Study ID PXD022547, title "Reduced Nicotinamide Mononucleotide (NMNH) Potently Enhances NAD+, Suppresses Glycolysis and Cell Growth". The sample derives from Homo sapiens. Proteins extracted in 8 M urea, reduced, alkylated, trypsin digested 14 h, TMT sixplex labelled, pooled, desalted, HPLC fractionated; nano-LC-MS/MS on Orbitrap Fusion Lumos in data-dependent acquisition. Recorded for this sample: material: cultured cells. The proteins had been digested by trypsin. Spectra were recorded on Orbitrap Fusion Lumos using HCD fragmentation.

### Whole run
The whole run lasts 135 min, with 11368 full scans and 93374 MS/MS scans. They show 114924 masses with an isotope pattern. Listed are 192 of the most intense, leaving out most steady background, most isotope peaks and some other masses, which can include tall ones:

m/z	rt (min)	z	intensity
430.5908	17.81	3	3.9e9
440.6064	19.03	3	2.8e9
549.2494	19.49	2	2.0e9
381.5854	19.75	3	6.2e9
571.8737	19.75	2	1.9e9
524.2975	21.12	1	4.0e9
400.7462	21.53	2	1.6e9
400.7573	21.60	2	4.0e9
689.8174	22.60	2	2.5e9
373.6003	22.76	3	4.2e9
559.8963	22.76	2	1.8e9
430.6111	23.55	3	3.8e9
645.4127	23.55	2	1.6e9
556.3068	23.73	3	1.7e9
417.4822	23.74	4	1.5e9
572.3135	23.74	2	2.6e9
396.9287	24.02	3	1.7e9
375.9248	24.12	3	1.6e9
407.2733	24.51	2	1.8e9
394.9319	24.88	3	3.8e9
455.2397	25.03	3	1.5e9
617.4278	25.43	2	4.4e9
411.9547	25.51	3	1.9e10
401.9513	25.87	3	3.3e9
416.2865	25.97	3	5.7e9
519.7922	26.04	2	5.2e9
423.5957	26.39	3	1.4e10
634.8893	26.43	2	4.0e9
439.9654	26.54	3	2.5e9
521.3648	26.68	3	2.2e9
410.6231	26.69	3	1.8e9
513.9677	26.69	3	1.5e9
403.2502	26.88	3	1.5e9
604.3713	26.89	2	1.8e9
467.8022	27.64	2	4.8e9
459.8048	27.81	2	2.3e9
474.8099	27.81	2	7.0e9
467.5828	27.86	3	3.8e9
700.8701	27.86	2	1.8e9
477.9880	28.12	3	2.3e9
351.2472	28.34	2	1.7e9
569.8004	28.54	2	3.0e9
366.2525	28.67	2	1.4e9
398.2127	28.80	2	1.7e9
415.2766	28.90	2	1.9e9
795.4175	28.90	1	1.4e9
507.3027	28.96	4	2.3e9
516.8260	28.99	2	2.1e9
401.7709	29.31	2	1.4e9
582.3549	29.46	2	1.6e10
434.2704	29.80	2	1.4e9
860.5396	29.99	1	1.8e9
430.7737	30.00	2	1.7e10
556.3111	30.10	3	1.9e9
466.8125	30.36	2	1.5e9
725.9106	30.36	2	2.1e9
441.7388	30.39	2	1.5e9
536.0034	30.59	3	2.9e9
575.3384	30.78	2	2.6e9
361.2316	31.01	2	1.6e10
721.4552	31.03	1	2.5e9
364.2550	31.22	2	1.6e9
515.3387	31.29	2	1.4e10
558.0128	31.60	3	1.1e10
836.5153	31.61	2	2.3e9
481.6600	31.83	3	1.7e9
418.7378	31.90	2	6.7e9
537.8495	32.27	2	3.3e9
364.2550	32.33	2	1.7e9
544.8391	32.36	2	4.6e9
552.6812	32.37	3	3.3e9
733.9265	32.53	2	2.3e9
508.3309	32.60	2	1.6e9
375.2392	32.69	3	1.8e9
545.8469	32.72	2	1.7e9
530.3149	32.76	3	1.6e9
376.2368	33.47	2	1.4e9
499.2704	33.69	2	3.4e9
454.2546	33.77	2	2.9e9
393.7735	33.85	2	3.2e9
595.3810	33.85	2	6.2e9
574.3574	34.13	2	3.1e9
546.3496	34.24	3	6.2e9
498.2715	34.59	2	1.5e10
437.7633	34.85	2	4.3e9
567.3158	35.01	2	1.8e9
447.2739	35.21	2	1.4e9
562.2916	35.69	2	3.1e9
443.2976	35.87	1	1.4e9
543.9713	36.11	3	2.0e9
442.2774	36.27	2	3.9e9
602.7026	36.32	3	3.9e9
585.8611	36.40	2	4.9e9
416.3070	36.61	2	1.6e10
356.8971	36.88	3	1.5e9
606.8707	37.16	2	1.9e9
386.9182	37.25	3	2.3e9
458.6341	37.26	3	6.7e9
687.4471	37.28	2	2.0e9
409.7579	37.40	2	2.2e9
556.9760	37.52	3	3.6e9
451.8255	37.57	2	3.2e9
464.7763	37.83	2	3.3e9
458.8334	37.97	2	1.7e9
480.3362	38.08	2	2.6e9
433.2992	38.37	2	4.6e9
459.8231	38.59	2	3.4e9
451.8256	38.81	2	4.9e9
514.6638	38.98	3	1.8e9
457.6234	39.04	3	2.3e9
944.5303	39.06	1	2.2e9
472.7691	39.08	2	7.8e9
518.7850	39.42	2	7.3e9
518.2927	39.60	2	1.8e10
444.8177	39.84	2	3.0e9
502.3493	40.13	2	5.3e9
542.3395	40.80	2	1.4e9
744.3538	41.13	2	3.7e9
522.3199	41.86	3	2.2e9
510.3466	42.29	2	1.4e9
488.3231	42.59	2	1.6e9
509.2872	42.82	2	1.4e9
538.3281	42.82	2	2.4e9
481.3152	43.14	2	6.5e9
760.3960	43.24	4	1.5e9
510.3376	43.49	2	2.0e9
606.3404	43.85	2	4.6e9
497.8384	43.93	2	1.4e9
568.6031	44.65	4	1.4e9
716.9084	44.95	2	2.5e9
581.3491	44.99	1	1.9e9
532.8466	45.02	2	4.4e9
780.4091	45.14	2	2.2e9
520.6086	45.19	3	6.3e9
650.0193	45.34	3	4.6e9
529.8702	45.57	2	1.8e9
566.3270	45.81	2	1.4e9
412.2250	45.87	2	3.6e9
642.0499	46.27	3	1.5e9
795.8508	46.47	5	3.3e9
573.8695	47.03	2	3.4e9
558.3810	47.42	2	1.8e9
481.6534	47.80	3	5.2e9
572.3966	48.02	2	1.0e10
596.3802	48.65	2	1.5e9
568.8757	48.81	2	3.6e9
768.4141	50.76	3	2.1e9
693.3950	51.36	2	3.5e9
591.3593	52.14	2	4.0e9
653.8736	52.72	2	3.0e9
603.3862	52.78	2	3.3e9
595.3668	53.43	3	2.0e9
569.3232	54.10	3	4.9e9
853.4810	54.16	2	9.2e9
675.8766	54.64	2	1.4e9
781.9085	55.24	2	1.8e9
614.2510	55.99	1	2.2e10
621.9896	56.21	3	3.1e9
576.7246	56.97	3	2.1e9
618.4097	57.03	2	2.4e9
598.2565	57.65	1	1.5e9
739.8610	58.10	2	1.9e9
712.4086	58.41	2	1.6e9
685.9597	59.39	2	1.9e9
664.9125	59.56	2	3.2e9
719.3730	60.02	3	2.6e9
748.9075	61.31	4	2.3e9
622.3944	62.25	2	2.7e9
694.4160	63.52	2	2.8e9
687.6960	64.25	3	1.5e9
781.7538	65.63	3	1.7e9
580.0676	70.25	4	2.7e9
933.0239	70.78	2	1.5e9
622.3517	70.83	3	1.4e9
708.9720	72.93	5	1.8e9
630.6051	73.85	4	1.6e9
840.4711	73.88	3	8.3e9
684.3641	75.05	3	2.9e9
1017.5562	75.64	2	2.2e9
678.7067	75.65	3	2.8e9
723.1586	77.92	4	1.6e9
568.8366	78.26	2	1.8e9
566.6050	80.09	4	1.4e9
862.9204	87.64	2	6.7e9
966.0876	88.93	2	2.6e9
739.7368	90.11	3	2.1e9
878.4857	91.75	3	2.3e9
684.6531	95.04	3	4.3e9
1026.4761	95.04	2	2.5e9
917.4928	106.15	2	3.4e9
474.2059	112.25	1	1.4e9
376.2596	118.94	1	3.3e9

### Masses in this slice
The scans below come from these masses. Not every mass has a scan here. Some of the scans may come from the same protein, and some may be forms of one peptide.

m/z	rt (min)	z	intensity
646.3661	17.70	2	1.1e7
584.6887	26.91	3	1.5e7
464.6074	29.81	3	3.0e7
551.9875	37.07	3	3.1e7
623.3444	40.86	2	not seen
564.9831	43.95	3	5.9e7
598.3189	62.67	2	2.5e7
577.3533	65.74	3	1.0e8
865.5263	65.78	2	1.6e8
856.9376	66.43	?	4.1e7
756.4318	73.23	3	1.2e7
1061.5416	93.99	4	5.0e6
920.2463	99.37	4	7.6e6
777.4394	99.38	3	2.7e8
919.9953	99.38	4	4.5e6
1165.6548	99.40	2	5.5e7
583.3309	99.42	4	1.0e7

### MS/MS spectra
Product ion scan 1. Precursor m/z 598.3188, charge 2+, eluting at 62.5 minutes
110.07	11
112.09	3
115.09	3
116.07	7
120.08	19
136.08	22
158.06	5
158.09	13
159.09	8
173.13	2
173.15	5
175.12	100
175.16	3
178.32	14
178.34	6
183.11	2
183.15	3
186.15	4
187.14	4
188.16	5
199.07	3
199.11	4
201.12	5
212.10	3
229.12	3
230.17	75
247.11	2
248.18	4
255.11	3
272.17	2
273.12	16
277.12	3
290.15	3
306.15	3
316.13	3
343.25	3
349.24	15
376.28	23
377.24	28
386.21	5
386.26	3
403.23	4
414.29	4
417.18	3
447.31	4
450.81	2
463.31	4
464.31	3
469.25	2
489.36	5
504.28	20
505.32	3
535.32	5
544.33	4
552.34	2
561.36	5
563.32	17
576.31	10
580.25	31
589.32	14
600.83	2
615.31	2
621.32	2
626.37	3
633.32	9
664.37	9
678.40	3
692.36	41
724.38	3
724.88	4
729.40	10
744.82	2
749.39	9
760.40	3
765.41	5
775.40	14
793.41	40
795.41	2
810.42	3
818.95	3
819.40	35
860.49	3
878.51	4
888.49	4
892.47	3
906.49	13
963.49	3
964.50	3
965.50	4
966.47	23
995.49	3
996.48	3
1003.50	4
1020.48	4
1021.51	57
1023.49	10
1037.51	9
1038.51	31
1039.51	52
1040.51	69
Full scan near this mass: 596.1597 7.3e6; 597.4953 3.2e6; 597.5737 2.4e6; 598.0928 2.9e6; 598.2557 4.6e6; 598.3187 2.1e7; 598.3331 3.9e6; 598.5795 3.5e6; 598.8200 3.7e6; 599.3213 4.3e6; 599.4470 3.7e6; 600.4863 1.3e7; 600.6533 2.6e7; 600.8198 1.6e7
Ranked matches:
- [TMT6plex]-FWETLDR	99%
Protein: Parafibromin (CDC73, Q6P1J9)
Fragment annotation: y(1) at 175.12 | tag ion at 230.17 | b(6) at 1021.51 | b(3) at 692.36 | b(4) at 793.41 | y(6) at 819.40 | b(1) at 377.24 | y(4) at 504.28 | Imm-F at 120.08 | b(2) at 563.32 | y(2)-NH3 at 273.12 | a(1) at 349.24 | b(4)-H2O at 775.40 | parent-H2O 2+ at 589.32 | b(5) at 906.49 | y(1)-NH3 at 158.09 | a(3) at 664.37 | y(5) at 633.32 | Imm-W at 159.09 | a(2) at 535.32 | int. LD-CO at 201.12 | a(4) at 765.41 | y(3)-NH3 at 386.21 | b(6)-H2O at 1003.50 | y(3) at 403.23 | Imm-R-NH3 at 112.09 | int. LD at 229.12 | int. WE at 316.13 | int. WET at 417.18 | y(2) at 290.15 | y(5)-H2O at 615.31

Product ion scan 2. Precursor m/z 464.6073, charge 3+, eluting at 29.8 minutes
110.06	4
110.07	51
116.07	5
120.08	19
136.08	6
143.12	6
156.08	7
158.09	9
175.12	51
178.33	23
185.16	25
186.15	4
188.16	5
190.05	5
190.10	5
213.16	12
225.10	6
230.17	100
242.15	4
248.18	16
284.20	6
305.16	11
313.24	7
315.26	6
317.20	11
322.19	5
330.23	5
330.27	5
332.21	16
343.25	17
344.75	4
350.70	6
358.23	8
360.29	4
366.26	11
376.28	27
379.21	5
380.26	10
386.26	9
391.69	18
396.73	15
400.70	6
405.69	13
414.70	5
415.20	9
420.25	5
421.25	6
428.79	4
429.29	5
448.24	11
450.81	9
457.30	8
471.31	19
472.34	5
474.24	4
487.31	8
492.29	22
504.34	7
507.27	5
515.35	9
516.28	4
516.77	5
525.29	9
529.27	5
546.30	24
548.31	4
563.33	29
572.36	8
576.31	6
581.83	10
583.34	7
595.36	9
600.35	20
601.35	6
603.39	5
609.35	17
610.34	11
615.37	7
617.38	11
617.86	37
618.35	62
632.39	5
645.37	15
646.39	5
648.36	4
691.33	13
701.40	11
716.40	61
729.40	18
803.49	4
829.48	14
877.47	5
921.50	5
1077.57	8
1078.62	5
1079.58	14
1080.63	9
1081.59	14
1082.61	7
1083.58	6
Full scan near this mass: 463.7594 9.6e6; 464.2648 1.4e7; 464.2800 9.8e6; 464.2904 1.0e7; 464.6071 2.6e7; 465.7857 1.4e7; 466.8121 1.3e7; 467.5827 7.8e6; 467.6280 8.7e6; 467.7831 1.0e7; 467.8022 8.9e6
Ranked matches:
- [TMT6plex]-IQEEK[TMT6plex]MR	40%
- [TMT6plex]-LQEEMK[TMT6plex]R	15%
More than one peptide fits the precursor and some of the fragments.
Fragment annotation for the leading candidate: tag ion at 230.17 | y(1) at 175.12 | b(3) at 600.35 | b(2) at 471.31 | b(4) at 729.40 | b(1) at 343.25 | b(6) 2+ at 609.35 | y(3) 2+ at 332.21 | y(4) 2+ at 396.73 | a(4) at 701.40 | y(1)-NH3 at 158.09 | y(6) 2+ at 525.29 | a(3) at 572.36 | b(3)-NH3 at 583.34 | a(1) at 315.26 | y(3)-NH3 at 646.39 | y(6)-NH3 2+ at 516.77 | y(5) at 921.50 | y(6)-H2O 2+ at 516.28

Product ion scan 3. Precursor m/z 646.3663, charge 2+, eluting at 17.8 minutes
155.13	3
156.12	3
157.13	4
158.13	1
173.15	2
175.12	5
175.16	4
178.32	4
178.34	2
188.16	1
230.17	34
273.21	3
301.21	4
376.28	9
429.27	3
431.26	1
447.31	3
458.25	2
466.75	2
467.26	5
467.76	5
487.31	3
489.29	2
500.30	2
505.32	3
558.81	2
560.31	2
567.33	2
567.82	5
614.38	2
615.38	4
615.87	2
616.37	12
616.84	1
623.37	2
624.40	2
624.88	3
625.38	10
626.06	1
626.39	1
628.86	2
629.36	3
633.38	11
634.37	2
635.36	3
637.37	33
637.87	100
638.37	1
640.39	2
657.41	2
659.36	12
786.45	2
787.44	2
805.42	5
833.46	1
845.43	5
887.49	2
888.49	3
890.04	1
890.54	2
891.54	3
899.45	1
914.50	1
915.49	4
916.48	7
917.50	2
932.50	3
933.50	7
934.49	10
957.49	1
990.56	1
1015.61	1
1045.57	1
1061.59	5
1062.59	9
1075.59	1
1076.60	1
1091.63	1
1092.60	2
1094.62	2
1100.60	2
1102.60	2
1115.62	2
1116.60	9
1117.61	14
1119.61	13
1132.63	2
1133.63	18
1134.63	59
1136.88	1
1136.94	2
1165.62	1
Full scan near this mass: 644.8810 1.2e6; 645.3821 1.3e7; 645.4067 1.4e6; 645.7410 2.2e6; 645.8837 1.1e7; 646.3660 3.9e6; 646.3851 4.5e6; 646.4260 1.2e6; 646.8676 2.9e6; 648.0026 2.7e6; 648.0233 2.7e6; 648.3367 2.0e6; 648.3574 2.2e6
Ranked matches: unidentified

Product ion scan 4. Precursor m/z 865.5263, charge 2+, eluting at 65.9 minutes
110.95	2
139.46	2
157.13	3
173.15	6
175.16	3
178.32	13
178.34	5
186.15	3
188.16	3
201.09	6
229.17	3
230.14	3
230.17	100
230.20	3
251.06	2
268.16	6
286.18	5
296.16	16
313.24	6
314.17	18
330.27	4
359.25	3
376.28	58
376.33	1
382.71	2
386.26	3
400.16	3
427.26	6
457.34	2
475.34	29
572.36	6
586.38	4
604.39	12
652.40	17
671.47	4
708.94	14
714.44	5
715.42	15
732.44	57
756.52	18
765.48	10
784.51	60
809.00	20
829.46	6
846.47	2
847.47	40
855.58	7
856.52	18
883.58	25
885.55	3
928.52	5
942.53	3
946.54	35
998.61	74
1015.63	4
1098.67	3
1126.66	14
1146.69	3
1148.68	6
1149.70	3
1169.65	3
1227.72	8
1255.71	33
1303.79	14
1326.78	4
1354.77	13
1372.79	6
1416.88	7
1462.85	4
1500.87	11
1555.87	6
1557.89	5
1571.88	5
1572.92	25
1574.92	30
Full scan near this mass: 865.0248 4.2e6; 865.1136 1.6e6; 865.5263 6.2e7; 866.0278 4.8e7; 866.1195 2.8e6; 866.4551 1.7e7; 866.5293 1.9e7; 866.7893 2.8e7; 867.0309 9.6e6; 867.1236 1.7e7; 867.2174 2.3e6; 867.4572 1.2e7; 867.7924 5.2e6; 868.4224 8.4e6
Ranked matches:
- [Acetyl]-ASLLK[TMT6plex]VDQEVK[TMT6plex]	99%
Protein: Proteasome activator complex subunit 3 (PSME3, P61289)
Fragment annotation: tag ion at 230.17 | b(7) at 998.61 | b(5) at 784.51 | y(1) at 376.28 | y(4) at 732.44 | y(5) at 847.47 | y(6) at 946.54 | b(9) at 1255.71 | y(2) at 475.34 | b(6) at 883.58 | y(10) 2+ at 809.00 | b(3) at 314.17 | parent-H2O 2+ at 856.52 | a(5) at 756.52 | y(7) 2+ at 652.40 | b(3)-H2O at 296.16 | y(4)-NH3 at 715.42 | y(8) 2+ at 708.94 | y(7) at 1303.79 | b(8) at 1126.66 | b(10) at 1354.77 | y(3) at 604.39 | y(9) 2+ at 765.48 | a(9) at 1227.72 | y(8) at 1416.88 | b(2) at 201.09 | b(4) at 427.26 | int. K[TMT6plex]VD at 572.36 | y(5)-H2O at 829.46 | a(3) at 286.18 | y(6)-H2O at 928.52 | y(4)-H2O at 714.44 | a(10) at 1326.78 | y(3)-H2O at 586.38 | a(8) at 1098.67 | y(1)-NH3 at 359.25 | y(2)-H2O at 457.34

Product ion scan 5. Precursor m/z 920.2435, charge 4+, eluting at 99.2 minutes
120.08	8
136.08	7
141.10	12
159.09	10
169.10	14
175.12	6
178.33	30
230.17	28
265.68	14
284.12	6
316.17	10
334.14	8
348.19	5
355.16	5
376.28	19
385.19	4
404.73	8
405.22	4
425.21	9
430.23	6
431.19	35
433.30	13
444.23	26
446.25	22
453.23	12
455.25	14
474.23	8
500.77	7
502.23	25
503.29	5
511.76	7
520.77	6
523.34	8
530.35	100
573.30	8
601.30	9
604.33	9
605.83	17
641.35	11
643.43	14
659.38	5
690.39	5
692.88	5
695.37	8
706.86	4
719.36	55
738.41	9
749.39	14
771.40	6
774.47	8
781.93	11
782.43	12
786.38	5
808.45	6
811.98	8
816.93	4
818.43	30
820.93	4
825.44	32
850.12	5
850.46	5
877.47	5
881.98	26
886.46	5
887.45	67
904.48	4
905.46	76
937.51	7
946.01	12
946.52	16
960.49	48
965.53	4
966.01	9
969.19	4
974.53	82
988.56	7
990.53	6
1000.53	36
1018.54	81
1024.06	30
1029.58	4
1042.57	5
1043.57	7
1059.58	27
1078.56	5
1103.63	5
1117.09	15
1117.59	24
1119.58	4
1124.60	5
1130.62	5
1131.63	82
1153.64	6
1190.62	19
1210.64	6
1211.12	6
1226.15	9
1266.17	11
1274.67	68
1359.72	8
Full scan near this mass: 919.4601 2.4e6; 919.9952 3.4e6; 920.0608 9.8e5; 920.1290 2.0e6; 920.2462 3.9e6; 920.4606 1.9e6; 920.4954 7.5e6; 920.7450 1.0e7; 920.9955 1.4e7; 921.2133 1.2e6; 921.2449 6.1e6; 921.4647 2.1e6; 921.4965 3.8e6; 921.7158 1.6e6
Ranked matches:
- [TMT6plex]-GGHVDLTMLGAMQVSK[TMT6plex]YGDLAN[Deamidated]WMIPGK[TMT6plex]	50%
- [TMT6plex]-GGHVDLTMLGAMQVSK[TMT6plex]YGDLANWMIPGK[TMT6plex] as its M+1 isotope	25%
- [TMT6plex]-GGHVDLTMLGAMQ[Deamidated]VSK[TMT6plex]YGDLANWMIPGK[TMT6plex]	15%
Protein: Succinyl-CoA:3-ketoacid coenzyme A transferase 1, mitochondrial (OXCT1, P55809)
Fragment annotation for the leading candidate: y(3) at 530.35 | tag ion at 230.17 | b(7)-H2O 2+ at 446.25 | y(17)-NH3 2+ at 1190.62 | y(1) at 376.28 | b(10) 2+ at 605.83 | b(7) 2+ at 455.25 | y(4) at 643.43 | y(3) 2+ at 265.68 | y(2) at 433.30 | b(11) 2+ at 641.35 | Imm-W at 159.09 | y(18)-NH3 2+ at 1226.15 | b(5) at 695.37 | b(6) 2+ at 404.73 | b(22) 2+ at 1359.72 | y(5) at 774.47 | b(8)-H2O 2+ at 511.76 | Imm-Y at 136.08 | b(6) at 808.45 | b(8) 2+ at 520.77 | b(10) at 1210.64 | b(9) at 1153.64 | b(5) 2+ at 348.19 | b(16) 2+ at 1042.57 | y(16)-H2O 2+ at 1124.60 | b(12) 2+ at 706.86

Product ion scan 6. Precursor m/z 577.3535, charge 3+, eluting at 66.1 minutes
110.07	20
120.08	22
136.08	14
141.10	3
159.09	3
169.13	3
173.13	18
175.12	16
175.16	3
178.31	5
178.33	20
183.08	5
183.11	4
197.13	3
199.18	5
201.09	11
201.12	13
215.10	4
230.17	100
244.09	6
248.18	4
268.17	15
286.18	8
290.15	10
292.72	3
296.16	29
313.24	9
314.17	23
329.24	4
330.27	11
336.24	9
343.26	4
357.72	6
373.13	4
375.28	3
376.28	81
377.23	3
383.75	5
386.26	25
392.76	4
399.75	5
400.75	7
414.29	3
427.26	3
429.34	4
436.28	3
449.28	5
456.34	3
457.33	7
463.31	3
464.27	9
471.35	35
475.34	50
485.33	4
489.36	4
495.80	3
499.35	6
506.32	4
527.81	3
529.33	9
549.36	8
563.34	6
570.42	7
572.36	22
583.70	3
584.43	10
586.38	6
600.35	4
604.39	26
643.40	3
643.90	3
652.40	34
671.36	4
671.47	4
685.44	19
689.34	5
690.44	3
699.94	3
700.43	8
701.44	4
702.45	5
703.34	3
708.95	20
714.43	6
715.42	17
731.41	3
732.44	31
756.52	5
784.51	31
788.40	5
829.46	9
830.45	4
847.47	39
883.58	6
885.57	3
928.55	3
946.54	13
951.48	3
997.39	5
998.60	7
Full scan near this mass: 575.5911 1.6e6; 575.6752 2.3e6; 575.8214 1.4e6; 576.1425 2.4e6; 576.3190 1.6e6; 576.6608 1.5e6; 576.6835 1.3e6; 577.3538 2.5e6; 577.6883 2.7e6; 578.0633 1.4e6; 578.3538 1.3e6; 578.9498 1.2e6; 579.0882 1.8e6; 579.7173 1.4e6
The same neutral mass as scan 4, in a different charge state and at about the same time. Shared peaks include that scan's y(1), y(2), y(3), y(4), y(5), y(6), y(7) 2+ and y(8) 2+.
Ranked matches:
- [Acetyl]-ASLLK[TMT6plex]VDQEVK[TMT6plex]	99%
Protein: Proteasome activator complex subunit 3 (PSME3, P61289)
Fragment annotation: tag ion at 230.17 | y(1) at 376.28 | y(2) at 475.34 | y(5) at 847.47 | int. LK[TMT6plex] at 471.35 | y(7) 2+ at 652.40 | y(4) at 732.44 | b(5) at 784.51 | b(3)-H2O at 296.16 | y(3) at 604.39 | b(3) at 314.17 | int. K[TMT6plex]VD at 572.36 | y(8) 2+ at 708.95 | int. LK[TMT6plex]VD at 685.44 | int. SL-CO at 173.13 | y(4)-NH3 at 715.42 | int. SL at 201.12 | y(6) at 946.54 | b(2) at 201.09 | int. LLK[TMT6plex] at 584.43 | y(5)-H2O at 829.46 | a(3) at 286.18 | y(8)-NH3 2+ at 700.43 | y(2)-H2O at 457.33 | b(7) at 998.60 | int. LK[TMT6plex]V at 570.42 | y(4)-H2O 2+ at 357.72 | y(3)-H2O at 586.38 | int. DQ at 244.09 | y(4)-H2O at 714.43 | b(6) at 883.58 | b(5)-H2O 2+ at 383.75 | b(2)-H2O at 183.08 | a(5) at 756.52 | int. SL-H2O at 183.11 | int. DQE at 373.13 | int. VD at 215.10 | b(5) 2+ at 392.76 | y(5)-NH3 at 830.45 | y(7)-NH3 2+ at 643.90 | y(7)-H2O 2+ at 643.40 | b(4) at 427.26 | y(8)-H2O 2+ at 699.94

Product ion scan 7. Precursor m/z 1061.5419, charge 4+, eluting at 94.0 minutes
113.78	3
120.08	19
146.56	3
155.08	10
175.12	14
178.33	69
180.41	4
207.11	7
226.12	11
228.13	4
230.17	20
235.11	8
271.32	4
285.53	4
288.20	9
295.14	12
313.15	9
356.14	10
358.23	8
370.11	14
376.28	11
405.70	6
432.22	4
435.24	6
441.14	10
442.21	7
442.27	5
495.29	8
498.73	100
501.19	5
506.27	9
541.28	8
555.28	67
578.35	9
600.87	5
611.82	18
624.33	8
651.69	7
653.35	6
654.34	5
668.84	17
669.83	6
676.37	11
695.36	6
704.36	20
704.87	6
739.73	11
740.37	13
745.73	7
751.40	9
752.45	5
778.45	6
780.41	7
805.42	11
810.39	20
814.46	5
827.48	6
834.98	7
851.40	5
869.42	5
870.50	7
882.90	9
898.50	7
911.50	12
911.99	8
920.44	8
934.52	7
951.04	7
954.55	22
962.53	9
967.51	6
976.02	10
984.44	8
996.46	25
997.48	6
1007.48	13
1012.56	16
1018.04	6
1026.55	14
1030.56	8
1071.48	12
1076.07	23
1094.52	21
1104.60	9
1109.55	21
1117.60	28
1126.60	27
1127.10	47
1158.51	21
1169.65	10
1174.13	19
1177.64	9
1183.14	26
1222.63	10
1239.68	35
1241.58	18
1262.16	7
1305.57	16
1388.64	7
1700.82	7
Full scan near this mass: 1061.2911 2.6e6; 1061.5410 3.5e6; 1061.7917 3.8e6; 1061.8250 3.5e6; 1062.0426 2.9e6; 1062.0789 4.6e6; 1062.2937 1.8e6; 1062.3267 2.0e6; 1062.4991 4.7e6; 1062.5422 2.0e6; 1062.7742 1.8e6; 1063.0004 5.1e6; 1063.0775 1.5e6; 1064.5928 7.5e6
Ranked matches:
- [TMT6plex]-QHEADADLINAGK[TMT6plex]ETVTILPGASFFSSDESFAM[Oxidation]IR as its M+1 isotope	99%
Protein: Succinyl-CoA:3-ketoacid coenzyme A transferase 1, mitochondrial (OXCT1, P55809)
Fragment annotation: b(7) 2+ at 498.73 | b(8) 2+ at 555.28 | b(17) 2+ iso1 at 1127.10 | b(19) 2+ at 1239.68 | b(17)-H2O 2+ at 1117.60 | b(17) 2+ at 1126.60 | b(18) 2+ at 1183.14 | b(7) at 996.46 | b(16) 2+ at 1076.07 | b(8) at 1109.55 | y(10)-CH4SO at 1094.52 | y(10) at 1158.51 | b(5) at 810.39 | b(11) 2+ at 704.36 | tag ion at 230.17 | Imm-F at 120.08 | b(18)-H2O 2+ at 1174.13 | y(11)-CH4SO at 1241.58 | b(9) 2+ at 611.82 | b(10) 2+ at 668.84 | y(11) at 1305.57 | y(1) at 175.12 | b(15) 2+ at 1026.55 | y(9)-CH4SO at 1007.48 | y(6) at 740.37 | y(9) at 1071.48 | b(13) 2+ at 911.50 | y(7)-CH4SO at 805.42 | int. PGA at 226.12 | y(6)-CH4SO at 676.37 | b(9) at 1222.63 | int. PG at 155.08 | b(14) 2+ at 976.02 | y(16) 2+ at 882.90 | y(2) at 288.20 | y(4) at 506.27 | int. PGAS at 313.15 | b(17) 3+ at 751.40 | y(8) at 984.44 | int. SF at 235.11 | b(3) at 624.33 | b(2) at 495.29 | b(1) at 358.23 | y(12)-CH4SO at 1388.64 | int. SF-CO at 207.11 | b(5) 2+ at 405.70 | b(15)-NH3 2+ at 1018.04 | y(5) at 653.35 | b(14)-NH3 2+ at 967.51 | y(3) at 435.24 | b(4) at 695.36 | y(7) at 869.42 | y(7)-H2O at 851.40 | y(4)-CH4SO at 442.27 | int. IN at 228.13

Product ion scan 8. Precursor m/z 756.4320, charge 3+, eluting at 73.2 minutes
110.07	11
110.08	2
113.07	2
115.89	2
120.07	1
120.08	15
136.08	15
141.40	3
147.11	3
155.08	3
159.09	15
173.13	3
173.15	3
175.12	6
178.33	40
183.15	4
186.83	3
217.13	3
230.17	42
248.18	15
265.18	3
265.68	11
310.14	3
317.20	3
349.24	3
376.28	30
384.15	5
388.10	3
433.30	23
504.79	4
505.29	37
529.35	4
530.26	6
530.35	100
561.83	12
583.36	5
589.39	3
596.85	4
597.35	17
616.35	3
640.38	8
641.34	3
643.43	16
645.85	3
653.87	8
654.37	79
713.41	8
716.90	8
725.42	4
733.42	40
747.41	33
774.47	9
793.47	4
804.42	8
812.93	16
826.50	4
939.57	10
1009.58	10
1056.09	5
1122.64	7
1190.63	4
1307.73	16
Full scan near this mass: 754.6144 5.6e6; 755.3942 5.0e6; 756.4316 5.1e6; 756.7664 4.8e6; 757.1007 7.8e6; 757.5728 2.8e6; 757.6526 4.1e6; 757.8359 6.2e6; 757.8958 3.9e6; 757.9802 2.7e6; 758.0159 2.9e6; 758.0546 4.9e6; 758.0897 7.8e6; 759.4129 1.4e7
Ranked matches:
- [TMT6plex]-SK[TMT6plex]YGDLANWMIPGK[TMT6plex]	99%
Protein: Succinyl-CoA:3-ketoacid coenzyme A transferase 1, mitochondrial (OXCT1, P55809) (or a close relative)
Fragment annotation: y(3) at 530.35 | b(8) 2+ at 654.37 | tag ion at 230.17 | b(5) 2+ at 505.29 | b(9) 2+ at 747.41 | y(1) at 376.28 | y(2) at 433.30 | b(7) 2+ at 597.35 | b(8) at 1307.73 | y(4) at 643.43 | b(10) 2+ at 812.93 | Imm-Y at 136.08 | Imm-W at 159.09 | b(6) 2+ at 561.83 | y(3) 2+ at 265.68 | b(5) at 1009.58 | y(5) at 774.47 | b(10)-NH3 2+ at 804.42 | b(8)-NH3 2+ at 645.85 | int. PG at 155.08 | b(1) at 317.20

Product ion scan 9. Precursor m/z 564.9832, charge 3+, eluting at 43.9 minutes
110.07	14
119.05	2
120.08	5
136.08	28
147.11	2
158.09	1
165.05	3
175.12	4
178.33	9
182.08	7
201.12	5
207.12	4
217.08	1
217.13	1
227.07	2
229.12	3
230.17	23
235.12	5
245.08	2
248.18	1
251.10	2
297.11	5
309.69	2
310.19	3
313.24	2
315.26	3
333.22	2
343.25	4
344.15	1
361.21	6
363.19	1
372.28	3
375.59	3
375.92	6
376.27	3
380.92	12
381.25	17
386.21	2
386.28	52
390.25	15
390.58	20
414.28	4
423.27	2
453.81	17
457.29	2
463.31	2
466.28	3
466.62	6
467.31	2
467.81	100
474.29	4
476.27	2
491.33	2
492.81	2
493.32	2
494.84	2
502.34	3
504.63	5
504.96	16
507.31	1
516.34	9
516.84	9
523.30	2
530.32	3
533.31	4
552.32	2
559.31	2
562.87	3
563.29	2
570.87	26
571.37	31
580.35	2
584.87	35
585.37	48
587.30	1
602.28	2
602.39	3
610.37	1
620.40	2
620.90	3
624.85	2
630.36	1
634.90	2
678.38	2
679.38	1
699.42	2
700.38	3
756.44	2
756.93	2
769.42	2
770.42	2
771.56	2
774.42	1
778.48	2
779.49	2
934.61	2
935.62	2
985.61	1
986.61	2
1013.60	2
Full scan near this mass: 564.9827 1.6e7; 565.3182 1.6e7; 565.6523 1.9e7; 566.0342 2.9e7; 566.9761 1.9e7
Ranked matches:
- [TMT6plex]-IAK[TMT6plex]YPHVEDY	99%
Protein: Proteasome activator complex subunit 3 (PSME3, P61289)
Fragment annotation: b(4) 2+ at 467.81 | b(3) 2+ at 386.28 | b(6) 2+ iso1 at 585.37 | b(6) 2+ at 584.87 | Imm-Y at 136.08 | tag ion at 230.17 | Imm-H at 110.07 | b(5) 2+ iso1 at 516.84 | b(5) 2+ at 516.34 | y(1) at 182.08 | y(2) at 297.11 | b(1) at 343.25 | a(1) at 315.26 | b(4) at 934.61 | b(9) 2+ iso1 at 756.93 | b(9) 2+ at 756.44 | parent-NH3 3+ at 559.31 | b(3) at 771.56 | int. VED at 344.15

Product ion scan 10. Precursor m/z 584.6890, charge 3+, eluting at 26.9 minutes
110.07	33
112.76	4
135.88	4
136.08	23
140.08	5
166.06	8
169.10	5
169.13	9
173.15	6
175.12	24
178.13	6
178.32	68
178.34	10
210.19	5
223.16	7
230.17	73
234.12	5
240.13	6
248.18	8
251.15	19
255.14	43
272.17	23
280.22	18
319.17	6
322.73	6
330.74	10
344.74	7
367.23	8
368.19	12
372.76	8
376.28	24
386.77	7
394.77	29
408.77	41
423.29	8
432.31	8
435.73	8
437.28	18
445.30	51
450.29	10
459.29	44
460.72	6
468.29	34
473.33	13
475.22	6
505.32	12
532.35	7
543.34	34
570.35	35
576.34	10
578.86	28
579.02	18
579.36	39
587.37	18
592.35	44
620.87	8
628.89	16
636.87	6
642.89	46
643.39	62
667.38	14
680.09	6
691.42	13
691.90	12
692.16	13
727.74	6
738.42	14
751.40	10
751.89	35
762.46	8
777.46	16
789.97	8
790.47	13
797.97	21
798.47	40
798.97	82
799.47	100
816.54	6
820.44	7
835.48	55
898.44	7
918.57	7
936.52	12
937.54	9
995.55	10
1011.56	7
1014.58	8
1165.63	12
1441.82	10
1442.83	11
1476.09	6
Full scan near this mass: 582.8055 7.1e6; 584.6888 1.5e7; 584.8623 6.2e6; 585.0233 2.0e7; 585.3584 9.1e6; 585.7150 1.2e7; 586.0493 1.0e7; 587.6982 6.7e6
Ranked matches:
- [TMT6plex]-K[TMT6plex]TQTPAAQPVPR	99%
Protein: Parafibromin (CDC73, Q6P1J9)
Fragment annotation: tag ion at 230.17 | b(8) 2+ iso1 at 643.39 | y(8) at 835.48 | b(8) 2+ at 642.89 | b(4) 2+ at 459.29 | y(2)-NH3 at 255.14 | b(3) 2+ at 408.77 | b(7) 2+ iso1 at 579.36 | b(7)-NH3 2+ at 570.35 | b(6) 2+ at 543.34 | y(4) at 468.29 | b(7) 2+ at 578.86 | y(1) at 175.12 | y(2) at 272.17 | parent-NH3 3+ at 579.02 | y(6) at 667.38 | y(7) at 738.42 | b(9) 2+ at 691.42 | int. PAAQ at 368.19 | y(9) at 936.52 | y(11) at 1165.63 | b(4)-H2O 2+ at 450.29 | b(2) 2+ at 344.74 | b(3) at 816.54 | int. PAA at 240.13

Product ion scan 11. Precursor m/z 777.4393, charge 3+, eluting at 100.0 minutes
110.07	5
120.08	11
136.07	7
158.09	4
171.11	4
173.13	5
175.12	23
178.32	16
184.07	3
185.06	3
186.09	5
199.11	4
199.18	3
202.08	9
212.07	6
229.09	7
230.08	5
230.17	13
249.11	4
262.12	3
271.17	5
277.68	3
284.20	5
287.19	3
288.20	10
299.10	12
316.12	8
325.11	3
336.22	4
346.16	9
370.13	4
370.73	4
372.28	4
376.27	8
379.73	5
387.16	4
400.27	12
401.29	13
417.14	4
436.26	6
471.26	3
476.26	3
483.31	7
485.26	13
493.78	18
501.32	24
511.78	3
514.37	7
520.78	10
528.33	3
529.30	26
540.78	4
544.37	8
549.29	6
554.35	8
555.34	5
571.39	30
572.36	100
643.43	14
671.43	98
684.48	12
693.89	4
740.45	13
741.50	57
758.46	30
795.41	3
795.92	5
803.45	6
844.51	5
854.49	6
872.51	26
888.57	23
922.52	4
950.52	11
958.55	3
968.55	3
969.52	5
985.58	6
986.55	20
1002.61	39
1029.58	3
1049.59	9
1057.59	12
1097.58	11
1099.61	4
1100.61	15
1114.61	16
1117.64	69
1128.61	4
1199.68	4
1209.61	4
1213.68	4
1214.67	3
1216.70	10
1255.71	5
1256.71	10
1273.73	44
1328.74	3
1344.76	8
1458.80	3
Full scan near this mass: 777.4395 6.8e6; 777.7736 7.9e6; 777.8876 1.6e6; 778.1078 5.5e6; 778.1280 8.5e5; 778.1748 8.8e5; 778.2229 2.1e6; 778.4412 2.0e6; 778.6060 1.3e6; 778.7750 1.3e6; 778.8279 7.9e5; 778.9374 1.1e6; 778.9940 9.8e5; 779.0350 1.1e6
Ranked matches:
- [TMT6plex]-GLTAVSNNAGVDNFGLGLLLR	99%
Protein: Succinyl-CoA:3-ketoacid coenzyme A transferase 1, mitochondrial (OXCT1, P55809)
Fragment annotation: b(4) at 572.36 | b(5) at 671.43 | y(10) at 1117.64 | y(7) at 741.50 | y(12) at 1273.73 | y(9) at 1002.61 | b(6) at 758.46 | y(5) at 571.39 | b(7) at 872.51 | b(3) at 501.32 | y(1) at 175.12 | y(8) at 888.57 | b(8) at 986.55 | b(10) at 1114.61 | y(10)-NH3 at 1100.61 | a(5) at 643.43 | b(6)-H2O at 740.45 | y(3) at 401.29 | tag ion at 230.17 | b(2) at 400.27 | b(9) at 1057.59 | y(6) at 684.48 | b(10)-NH3 at 1097.58 | Imm-F at 120.08 | y(2) at 288.20 | y(12)-NH3 at 1256.71 | y(11) at 1216.70 | int. SN at 202.08 | a(4) at 544.37 | y(13) at 1344.76 | b(4)-H2O at 554.35 | int. SNN at 316.12 | y(4) at 514.37 | b(3)-H2O at 483.31 | int. NN at 229.09 | b(7)-H2O at 854.49 | y(9)-NH3 at 985.58 | b(8)-NH3 at 969.52 | int. LGL at 284.20 | y(12)-H2O at 1255.71 | a(7) at 844.51 | y(2)-NH3 at 271.17 | int. DN at 230.08 | int. NA at 186.09 | int. AV at 171.11 | y(1)-NH3 at 158.09 | a(2) at 372.28 | y(11)-NH3 at 1199.68 | y(10)-H2O at 1099.61 | b(11) at 1213.68 | a(9) at 1029.58 | int. NF at 262.12 | int. SN-H2O at 184.07 | b(1) at 287.19 | y(14) at 1458.80 | a(8) at 958.55

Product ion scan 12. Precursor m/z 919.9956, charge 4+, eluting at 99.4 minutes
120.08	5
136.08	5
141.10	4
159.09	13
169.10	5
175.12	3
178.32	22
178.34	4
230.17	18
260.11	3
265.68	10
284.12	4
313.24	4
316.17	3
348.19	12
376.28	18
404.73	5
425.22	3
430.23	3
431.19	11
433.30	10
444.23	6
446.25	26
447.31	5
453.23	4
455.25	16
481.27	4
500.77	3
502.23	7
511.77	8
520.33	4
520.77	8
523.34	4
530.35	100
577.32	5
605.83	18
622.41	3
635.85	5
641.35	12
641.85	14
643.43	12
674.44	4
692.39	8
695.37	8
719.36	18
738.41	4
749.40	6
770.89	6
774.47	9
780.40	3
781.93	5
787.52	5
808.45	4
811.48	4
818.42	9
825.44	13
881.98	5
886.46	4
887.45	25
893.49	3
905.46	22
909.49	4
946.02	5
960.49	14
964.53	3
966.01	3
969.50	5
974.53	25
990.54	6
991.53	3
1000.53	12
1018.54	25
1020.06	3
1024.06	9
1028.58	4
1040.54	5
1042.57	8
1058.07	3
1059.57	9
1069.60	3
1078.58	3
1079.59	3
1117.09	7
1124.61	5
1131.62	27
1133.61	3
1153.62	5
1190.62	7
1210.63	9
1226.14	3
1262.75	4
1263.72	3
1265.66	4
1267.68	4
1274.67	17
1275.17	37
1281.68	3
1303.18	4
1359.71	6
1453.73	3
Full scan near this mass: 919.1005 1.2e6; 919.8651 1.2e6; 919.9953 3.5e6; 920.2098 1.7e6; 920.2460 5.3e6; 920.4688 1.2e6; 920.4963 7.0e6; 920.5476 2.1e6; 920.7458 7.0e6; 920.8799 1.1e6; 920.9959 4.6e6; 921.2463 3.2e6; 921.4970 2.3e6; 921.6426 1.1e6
Relative to scan 8, the neutral mass is about 1409.68 Da heavier. The peaks in common include scan 8's y(1), y(2), y(3), y(3) 2+, y(4) and y(5).
Ranked matches:
- [TMT6plex]-GGHVDLTMLGAMQVSK[TMT6plex]YGDLANWMIPGK[TMT6plex]	99%
Protein: Succinyl-CoA:3-ketoacid coenzyme A transferase 1, mitochondrial (OXCT1, P55809)
Fragment annotation: y(3) at 530.35 | b(7)-H2O 2+ at 446.25 | y(1) at 376.28 | b(10) 2+ at 605.83 | tag ion at 230.17 | b(7) 2+ at 455.25 | b(11) 2+ iso1 at 641.85 | Imm-W at 159.09 | y(4) at 643.43 | b(5) 2+ at 348.19 | b(11) 2+ at 641.35 | y(2) at 433.30 | y(3) 2+ at 265.68 | y(5) at 774.47 | b(8)-H2O 2+ at 511.77 | b(16) 2+ at 1042.57 | b(8) 2+ at 520.77 | b(5) at 695.37 | b(13) 2+ at 770.89 | b(9) 2+ at 577.32 | Imm-Y at 136.08 | b(6) 2+ at 404.73 | b(9) at 1153.62 | b(8) at 1040.54 | y(16)-NH3 2+ at 1124.61 | b(3) at 481.27 | b(6) at 808.45 | b(7) at 909.49 | b(11) at 1281.68 | int. GAM at 260.11
Probably co-isolated: [TMT6plex]-SWTDVSLLPAFDAVGQLSSGTK[TMT6plex]PNPQVYSR/4 at m/z 920.49, with y(1) at 175.12 | b(4) at 719.36 | y(6) at 749.40 | b(5) at 818.42 | b(6) at 905.46 | y(8) at 960.49 | b(7) at 1018.54 | b(8) at 1131.62

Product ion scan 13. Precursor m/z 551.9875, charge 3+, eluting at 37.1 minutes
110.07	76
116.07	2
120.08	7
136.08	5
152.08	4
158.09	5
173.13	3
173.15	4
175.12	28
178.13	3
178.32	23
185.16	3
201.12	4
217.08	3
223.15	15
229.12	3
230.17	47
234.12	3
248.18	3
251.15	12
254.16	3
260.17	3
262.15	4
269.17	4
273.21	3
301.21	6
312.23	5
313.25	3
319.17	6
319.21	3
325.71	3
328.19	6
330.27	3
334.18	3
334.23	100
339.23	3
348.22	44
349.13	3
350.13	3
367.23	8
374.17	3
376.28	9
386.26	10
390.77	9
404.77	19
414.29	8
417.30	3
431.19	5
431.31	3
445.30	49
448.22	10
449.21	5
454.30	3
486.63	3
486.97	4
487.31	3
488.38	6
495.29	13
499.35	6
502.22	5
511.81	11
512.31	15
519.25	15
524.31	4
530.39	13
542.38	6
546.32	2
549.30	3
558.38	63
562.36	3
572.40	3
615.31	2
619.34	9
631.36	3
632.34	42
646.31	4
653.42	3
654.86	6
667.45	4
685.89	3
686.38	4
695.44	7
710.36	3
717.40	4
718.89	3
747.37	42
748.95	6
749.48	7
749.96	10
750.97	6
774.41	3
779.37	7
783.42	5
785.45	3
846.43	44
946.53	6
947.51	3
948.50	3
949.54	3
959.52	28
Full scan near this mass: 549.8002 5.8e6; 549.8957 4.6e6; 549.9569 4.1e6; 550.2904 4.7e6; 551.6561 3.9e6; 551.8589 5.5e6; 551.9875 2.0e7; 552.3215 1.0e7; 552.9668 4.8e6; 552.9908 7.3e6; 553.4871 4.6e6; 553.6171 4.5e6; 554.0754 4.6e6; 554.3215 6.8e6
Ranked matches:
- SK[TMT6plex]LHLVDLAGSER	90%
- SK[TMT6plex]IHLVDLAGSER	5%
I/L variants: identical fragment masses.
Protein: Chromosome-associated kinesin KIF4A (KIF4A, O95239) (or a close relative)
Fragment annotation for the leading candidate: Imm-H at 110.07 | b(3) at 558.38 | b(2) at 445.30 | tag ion at 230.17 | b(4) 2+ at 348.22 | y(8) at 846.43 | y(6) at 632.34 | y(7) at 747.37 | y(9) at 959.52 | y(1) at 175.12 | b(5) 2+ at 404.77 | y(5) at 519.25 | b(2) 2+ at 223.15 | a(3) at 530.39 | int. LH at 251.15 | b(7) 2+ at 511.81 | y(4) at 448.22 | b(4) at 695.44 | int. LVD at 328.19 | y(5)-NH3 at 502.22 | y(4)-NH3 at 431.19 | y(1)-NH3 at 158.09 | int. DL-CO at 201.12 | a(4) at 667.45 | b(6) 2+ at 454.30 | int. DL at 229.12 | a(2) at 417.30 | y(3)-NH3 at 374.17 | y(6)-NH3 at 615.31

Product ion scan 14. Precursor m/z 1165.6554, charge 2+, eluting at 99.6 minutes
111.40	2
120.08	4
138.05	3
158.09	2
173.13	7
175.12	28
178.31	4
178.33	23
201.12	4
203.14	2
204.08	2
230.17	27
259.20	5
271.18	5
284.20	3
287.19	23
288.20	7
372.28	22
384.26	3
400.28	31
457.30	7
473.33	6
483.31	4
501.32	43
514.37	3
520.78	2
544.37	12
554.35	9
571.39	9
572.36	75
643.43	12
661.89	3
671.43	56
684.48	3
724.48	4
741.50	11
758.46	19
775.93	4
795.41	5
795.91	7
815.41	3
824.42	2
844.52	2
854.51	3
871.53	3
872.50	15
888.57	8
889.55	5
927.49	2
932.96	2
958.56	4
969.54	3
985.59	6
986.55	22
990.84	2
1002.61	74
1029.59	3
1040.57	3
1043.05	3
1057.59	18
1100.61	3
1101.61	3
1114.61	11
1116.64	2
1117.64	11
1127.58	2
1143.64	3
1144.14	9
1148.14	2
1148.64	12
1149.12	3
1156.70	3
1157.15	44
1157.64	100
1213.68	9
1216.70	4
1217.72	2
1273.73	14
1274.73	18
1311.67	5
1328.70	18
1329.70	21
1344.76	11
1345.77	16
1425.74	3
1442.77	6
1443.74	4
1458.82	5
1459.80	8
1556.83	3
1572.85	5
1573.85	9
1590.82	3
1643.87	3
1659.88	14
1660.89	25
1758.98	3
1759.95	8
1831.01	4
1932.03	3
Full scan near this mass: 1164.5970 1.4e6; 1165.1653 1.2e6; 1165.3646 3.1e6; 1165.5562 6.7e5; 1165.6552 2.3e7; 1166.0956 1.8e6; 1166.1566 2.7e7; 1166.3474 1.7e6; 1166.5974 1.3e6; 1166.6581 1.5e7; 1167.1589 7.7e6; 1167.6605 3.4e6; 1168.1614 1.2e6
The same neutral mass as scan 11, in a different charge state and at about the same time. Shared peaks include scan 11's y(7), y(8), y(9), y(10), y(11), y(12), y(13) and y(14).
Ranked matches:
- [TMT6plex]-GLTAVSNNAGVDNFGLGLLLR	99%
Protein: Succinyl-CoA:3-ketoacid coenzyme A transferase 1, mitochondrial (OXCT1, P55809)
Fragment annotation: parent-NH3 2+ iso1 at 1157.64 | b(4) at 572.36 | y(9) at 1002.61 | b(5) at 671.43 | parent-NH3 2+ at 1157.15 | b(3) at 501.32 | b(2) at 400.28 | y(1) at 175.12 | tag ion at 230.17 | y(16) iso1 at 1660.89 | b(1) at 287.19 | b(8) at 986.55 | a(2) at 372.28 | b(12) iso1 at 1329.70 | b(6) at 758.46 | y(12) iso1 at 1274.73 | b(9) at 1057.59 | b(12) at 1328.70 | y(13) iso1 at 1345.77 | b(7) at 872.50 | y(16) at 1659.88 | y(12) at 1273.73 | a(4) at 544.37 | a(5) at 643.43 | y(13) at 1344.76 | y(10) at 1117.64 | y(7) at 741.50 | b(10) at 1114.61 | b(11) at 1213.68 | y(5) at 571.39 | b(4)-H2O at 554.35 | y(15) iso1 at 1573.85 | y(8) at 888.57 | y(2) at 288.20 | a(3) at 473.33 | y(9)-NH3 at 985.59 | b(12)-NH3 at 1311.67 | y(14) at 1458.82 | a(1) at 259.20 | y(15) at 1572.85 | y(2)-NH3 at 271.18 | y(7)-NH3 at 724.48 | Imm-F at 120.08 | b(3)-H2O at 483.31 | y(11) at 1216.70 | y(3)-NH3 at 384.26 | y(4) at 514.37 | int. LGL at 284.20 | y(10)-NH3 iso1 at 1101.61 | y(10)-NH3 at 1100.61 | y(6) at 684.48 | a(9) at 1029.59 | y(1)-NH3 at 158.09

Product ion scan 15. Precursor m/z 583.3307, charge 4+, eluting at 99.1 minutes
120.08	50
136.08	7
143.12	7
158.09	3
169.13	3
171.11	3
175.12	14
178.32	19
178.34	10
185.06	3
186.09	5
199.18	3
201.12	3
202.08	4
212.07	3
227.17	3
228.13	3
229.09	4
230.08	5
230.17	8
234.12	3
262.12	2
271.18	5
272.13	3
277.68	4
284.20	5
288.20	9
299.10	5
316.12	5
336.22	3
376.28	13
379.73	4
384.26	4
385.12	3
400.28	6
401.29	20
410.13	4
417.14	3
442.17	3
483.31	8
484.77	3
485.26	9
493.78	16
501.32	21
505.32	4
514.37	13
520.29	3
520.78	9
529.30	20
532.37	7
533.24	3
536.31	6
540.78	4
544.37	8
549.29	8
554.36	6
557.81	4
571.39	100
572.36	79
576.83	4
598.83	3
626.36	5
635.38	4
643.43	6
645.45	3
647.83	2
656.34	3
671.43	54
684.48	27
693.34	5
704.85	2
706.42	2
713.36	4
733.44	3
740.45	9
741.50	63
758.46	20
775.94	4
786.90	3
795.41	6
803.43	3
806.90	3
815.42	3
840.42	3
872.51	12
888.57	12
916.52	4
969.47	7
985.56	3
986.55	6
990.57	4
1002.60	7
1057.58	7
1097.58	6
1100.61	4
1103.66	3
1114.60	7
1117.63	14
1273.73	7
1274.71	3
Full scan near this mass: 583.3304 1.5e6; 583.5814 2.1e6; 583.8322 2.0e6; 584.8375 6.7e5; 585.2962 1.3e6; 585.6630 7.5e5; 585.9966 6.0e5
Same neutral mass as scan 11, in a different charge state. Shared peaks include scan 11's y(4), y(5), y(6), y(7), y(8), y(9), y(10) and y(12).
Ranked matches:
- [TMT6plex]-GLTAVSNNAGVDNFGLGLLLR	99%
Protein: Succinyl-CoA:3-ketoacid coenzyme A transferase 1, mitochondrial (OXCT1, P55809)
Fragment annotation: y(5) at 571.39 | b(4) at 572.36 | y(7) at 741.50 | b(5) at 671.43 | Imm-F at 120.08 | y(6) at 684.48 | b(3) at 501.32 | y(3) at 401.29 | b(6) at 758.46 | y(1) at 175.12 | y(10) at 1117.63 | y(4) at 514.37 | b(7) at 872.51 | y(8) at 888.57 | y(2) at 288.20 | b(6)-H2O at 740.45 | a(4) at 544.37 | b(3)-H2O at 483.31 | tag ion at 230.17 | int. AV-CO at 143.12 | b(9) at 1057.58 | y(12) at 1273.73 | b(10) at 1114.60 | y(9) at 1002.60 | a(5) at 643.43 | b(4)-H2O at 554.36 | b(8) at 986.55 | b(10)-NH3 at 1097.58 | b(2) at 400.28 | int. LGL at 284.20 | int. SNN at 316.12 | int. DN at 230.08 | y(2)-NH3 at 271.18 | int. NA at 186.09 | y(10)-NH3 at 1100.61 | int. SN at 202.08 | int. NN at 229.09 | y(3)-NH3 at 384.26 | y(1)-NH3 at 158.09 | int. AV at 171.11 | int. LL-CO at 199.18 | int. AGV at 228.13 | int. LL at 227.17 | int. NF-CO at 234.12 | int. GVD at 272.13 | int. NF at 262.12

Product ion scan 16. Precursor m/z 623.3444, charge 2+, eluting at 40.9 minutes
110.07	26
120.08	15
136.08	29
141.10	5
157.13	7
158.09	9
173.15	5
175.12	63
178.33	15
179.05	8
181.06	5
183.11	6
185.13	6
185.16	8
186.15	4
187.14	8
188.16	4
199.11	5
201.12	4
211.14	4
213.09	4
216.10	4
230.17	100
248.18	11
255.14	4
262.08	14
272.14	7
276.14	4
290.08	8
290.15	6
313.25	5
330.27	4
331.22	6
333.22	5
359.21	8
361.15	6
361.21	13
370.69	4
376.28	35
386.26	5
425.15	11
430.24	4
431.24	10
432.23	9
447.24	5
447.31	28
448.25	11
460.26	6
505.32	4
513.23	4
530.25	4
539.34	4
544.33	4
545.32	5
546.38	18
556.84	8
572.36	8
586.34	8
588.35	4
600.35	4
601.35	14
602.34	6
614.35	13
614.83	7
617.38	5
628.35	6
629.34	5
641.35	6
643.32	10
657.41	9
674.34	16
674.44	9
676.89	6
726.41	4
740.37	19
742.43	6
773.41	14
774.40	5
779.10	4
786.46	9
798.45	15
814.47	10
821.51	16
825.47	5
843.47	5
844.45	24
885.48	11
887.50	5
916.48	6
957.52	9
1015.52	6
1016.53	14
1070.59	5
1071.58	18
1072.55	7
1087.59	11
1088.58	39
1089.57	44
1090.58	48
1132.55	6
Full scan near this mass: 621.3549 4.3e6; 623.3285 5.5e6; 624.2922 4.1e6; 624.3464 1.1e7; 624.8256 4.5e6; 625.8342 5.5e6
Ranked matches:
- [TMT6plex]-MSPEVALNR	99%
Protein: BRISC and BRCA1-A complex member 2 (BABAM2, Q9NXR7)
Fragment annotation: tag ion at 230.17 | y(1) at 175.12 | b(6) at 844.45 | b(8) at 1071.58 | b(4) at 674.34 | y(7) at 798.45 | b(5) at 773.41 | b(1) at 361.21 | parent-H2O 2+ at 614.35 | b(2) at 448.25 | y(8) at 885.48 | b(7) at 957.52 | y(1)-NH3 at 158.09 | y(5) at 572.36 | parent-NH3 2+ at 614.83 | y(2)-NH3 at 272.14 | a(1) at 333.22 | b(2)-H2O at 430.24

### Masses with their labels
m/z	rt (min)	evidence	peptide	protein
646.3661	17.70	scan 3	not assigned	-
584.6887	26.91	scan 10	[TMT6plex]-K[TMT6plex]TQTPAAQPVPR	CDC73
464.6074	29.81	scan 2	[TMT6plex]-IQEEK[TMT6plex]MR (only a guess)	-
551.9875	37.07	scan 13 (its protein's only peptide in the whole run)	SK[TMT6plex]LHLVDLAGSER	KIF4A (or a close relative) (rests on one peptide)
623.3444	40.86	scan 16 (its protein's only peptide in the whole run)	[TMT6plex]-MSPEVALNR	BABAM2 (rests on one peptide)
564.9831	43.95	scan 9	[TMT6plex]-IAK[TMT6plex]YPHVEDY	PSME3
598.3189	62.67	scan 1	[TMT6plex]-FWETLDR	CDC73
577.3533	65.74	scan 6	[Acetyl]-ASLLK[TMT6plex]VDQEVK[TMT6plex]	PSME3
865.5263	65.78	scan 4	[Acetyl]-ASLLK[TMT6plex]VDQEVK[TMT6plex]	PSME3
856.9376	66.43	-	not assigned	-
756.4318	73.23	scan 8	[TMT6plex]-SK[TMT6plex]YGDLANWMIPGK[TMT6plex]	OXCT1 (or a close relative)
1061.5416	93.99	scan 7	[TMT6plex]-QHEADADLINAGK[TMT6plex]ETVTILPGASFFSSDESFAM[Oxidation]IR as its M+1 isotope	OXCT1
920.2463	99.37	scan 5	[TMT6plex]-GGHVDLTMLGAMQVSK[TMT6plex]YGDLAN[Deamidated]WMIPGK[TMT6plex] (modification uncertain)	OXCT1
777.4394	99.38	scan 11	[TMT6plex]-GLTAVSNNAGVDNFGLGLLLR	OXCT1
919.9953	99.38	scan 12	[TMT6plex]-GGHVDLTMLGAMQVSK[TMT6plex]YGDLANWMIPGK[TMT6plex]	OXCT1
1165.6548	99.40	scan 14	[TMT6plex]-GLTAVSNNAGVDNFGLGLLLR	OXCT1
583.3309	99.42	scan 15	[TMT6plex]-GLTAVSNNAGVDNFGLGLLLR	OXCT1

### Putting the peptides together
- Scans 1 and 10: 2 peptides of Parafibromin (CDC73, Q6P1J9). These scans cover residues 331-342 and 514-520 of its 531 residues.
- Scans 4, 6 and 9: 2 peptides of Proteasome activator complex subunit 3 (PSME3, P61289). These scans cover residues 2-12 and 193-202 of its 254 residues.
- Scans 5, 7, 8, 11, 12, 14 and 15: 4 peptides of Succinyl-CoA:3-ketoacid coenzyme A transferase 1, mitochondrial (OXCT1, P55809). These scans cover residues 84-104 and 356-418 of its 520 residues. 1 of the peptides could also come from a close relative.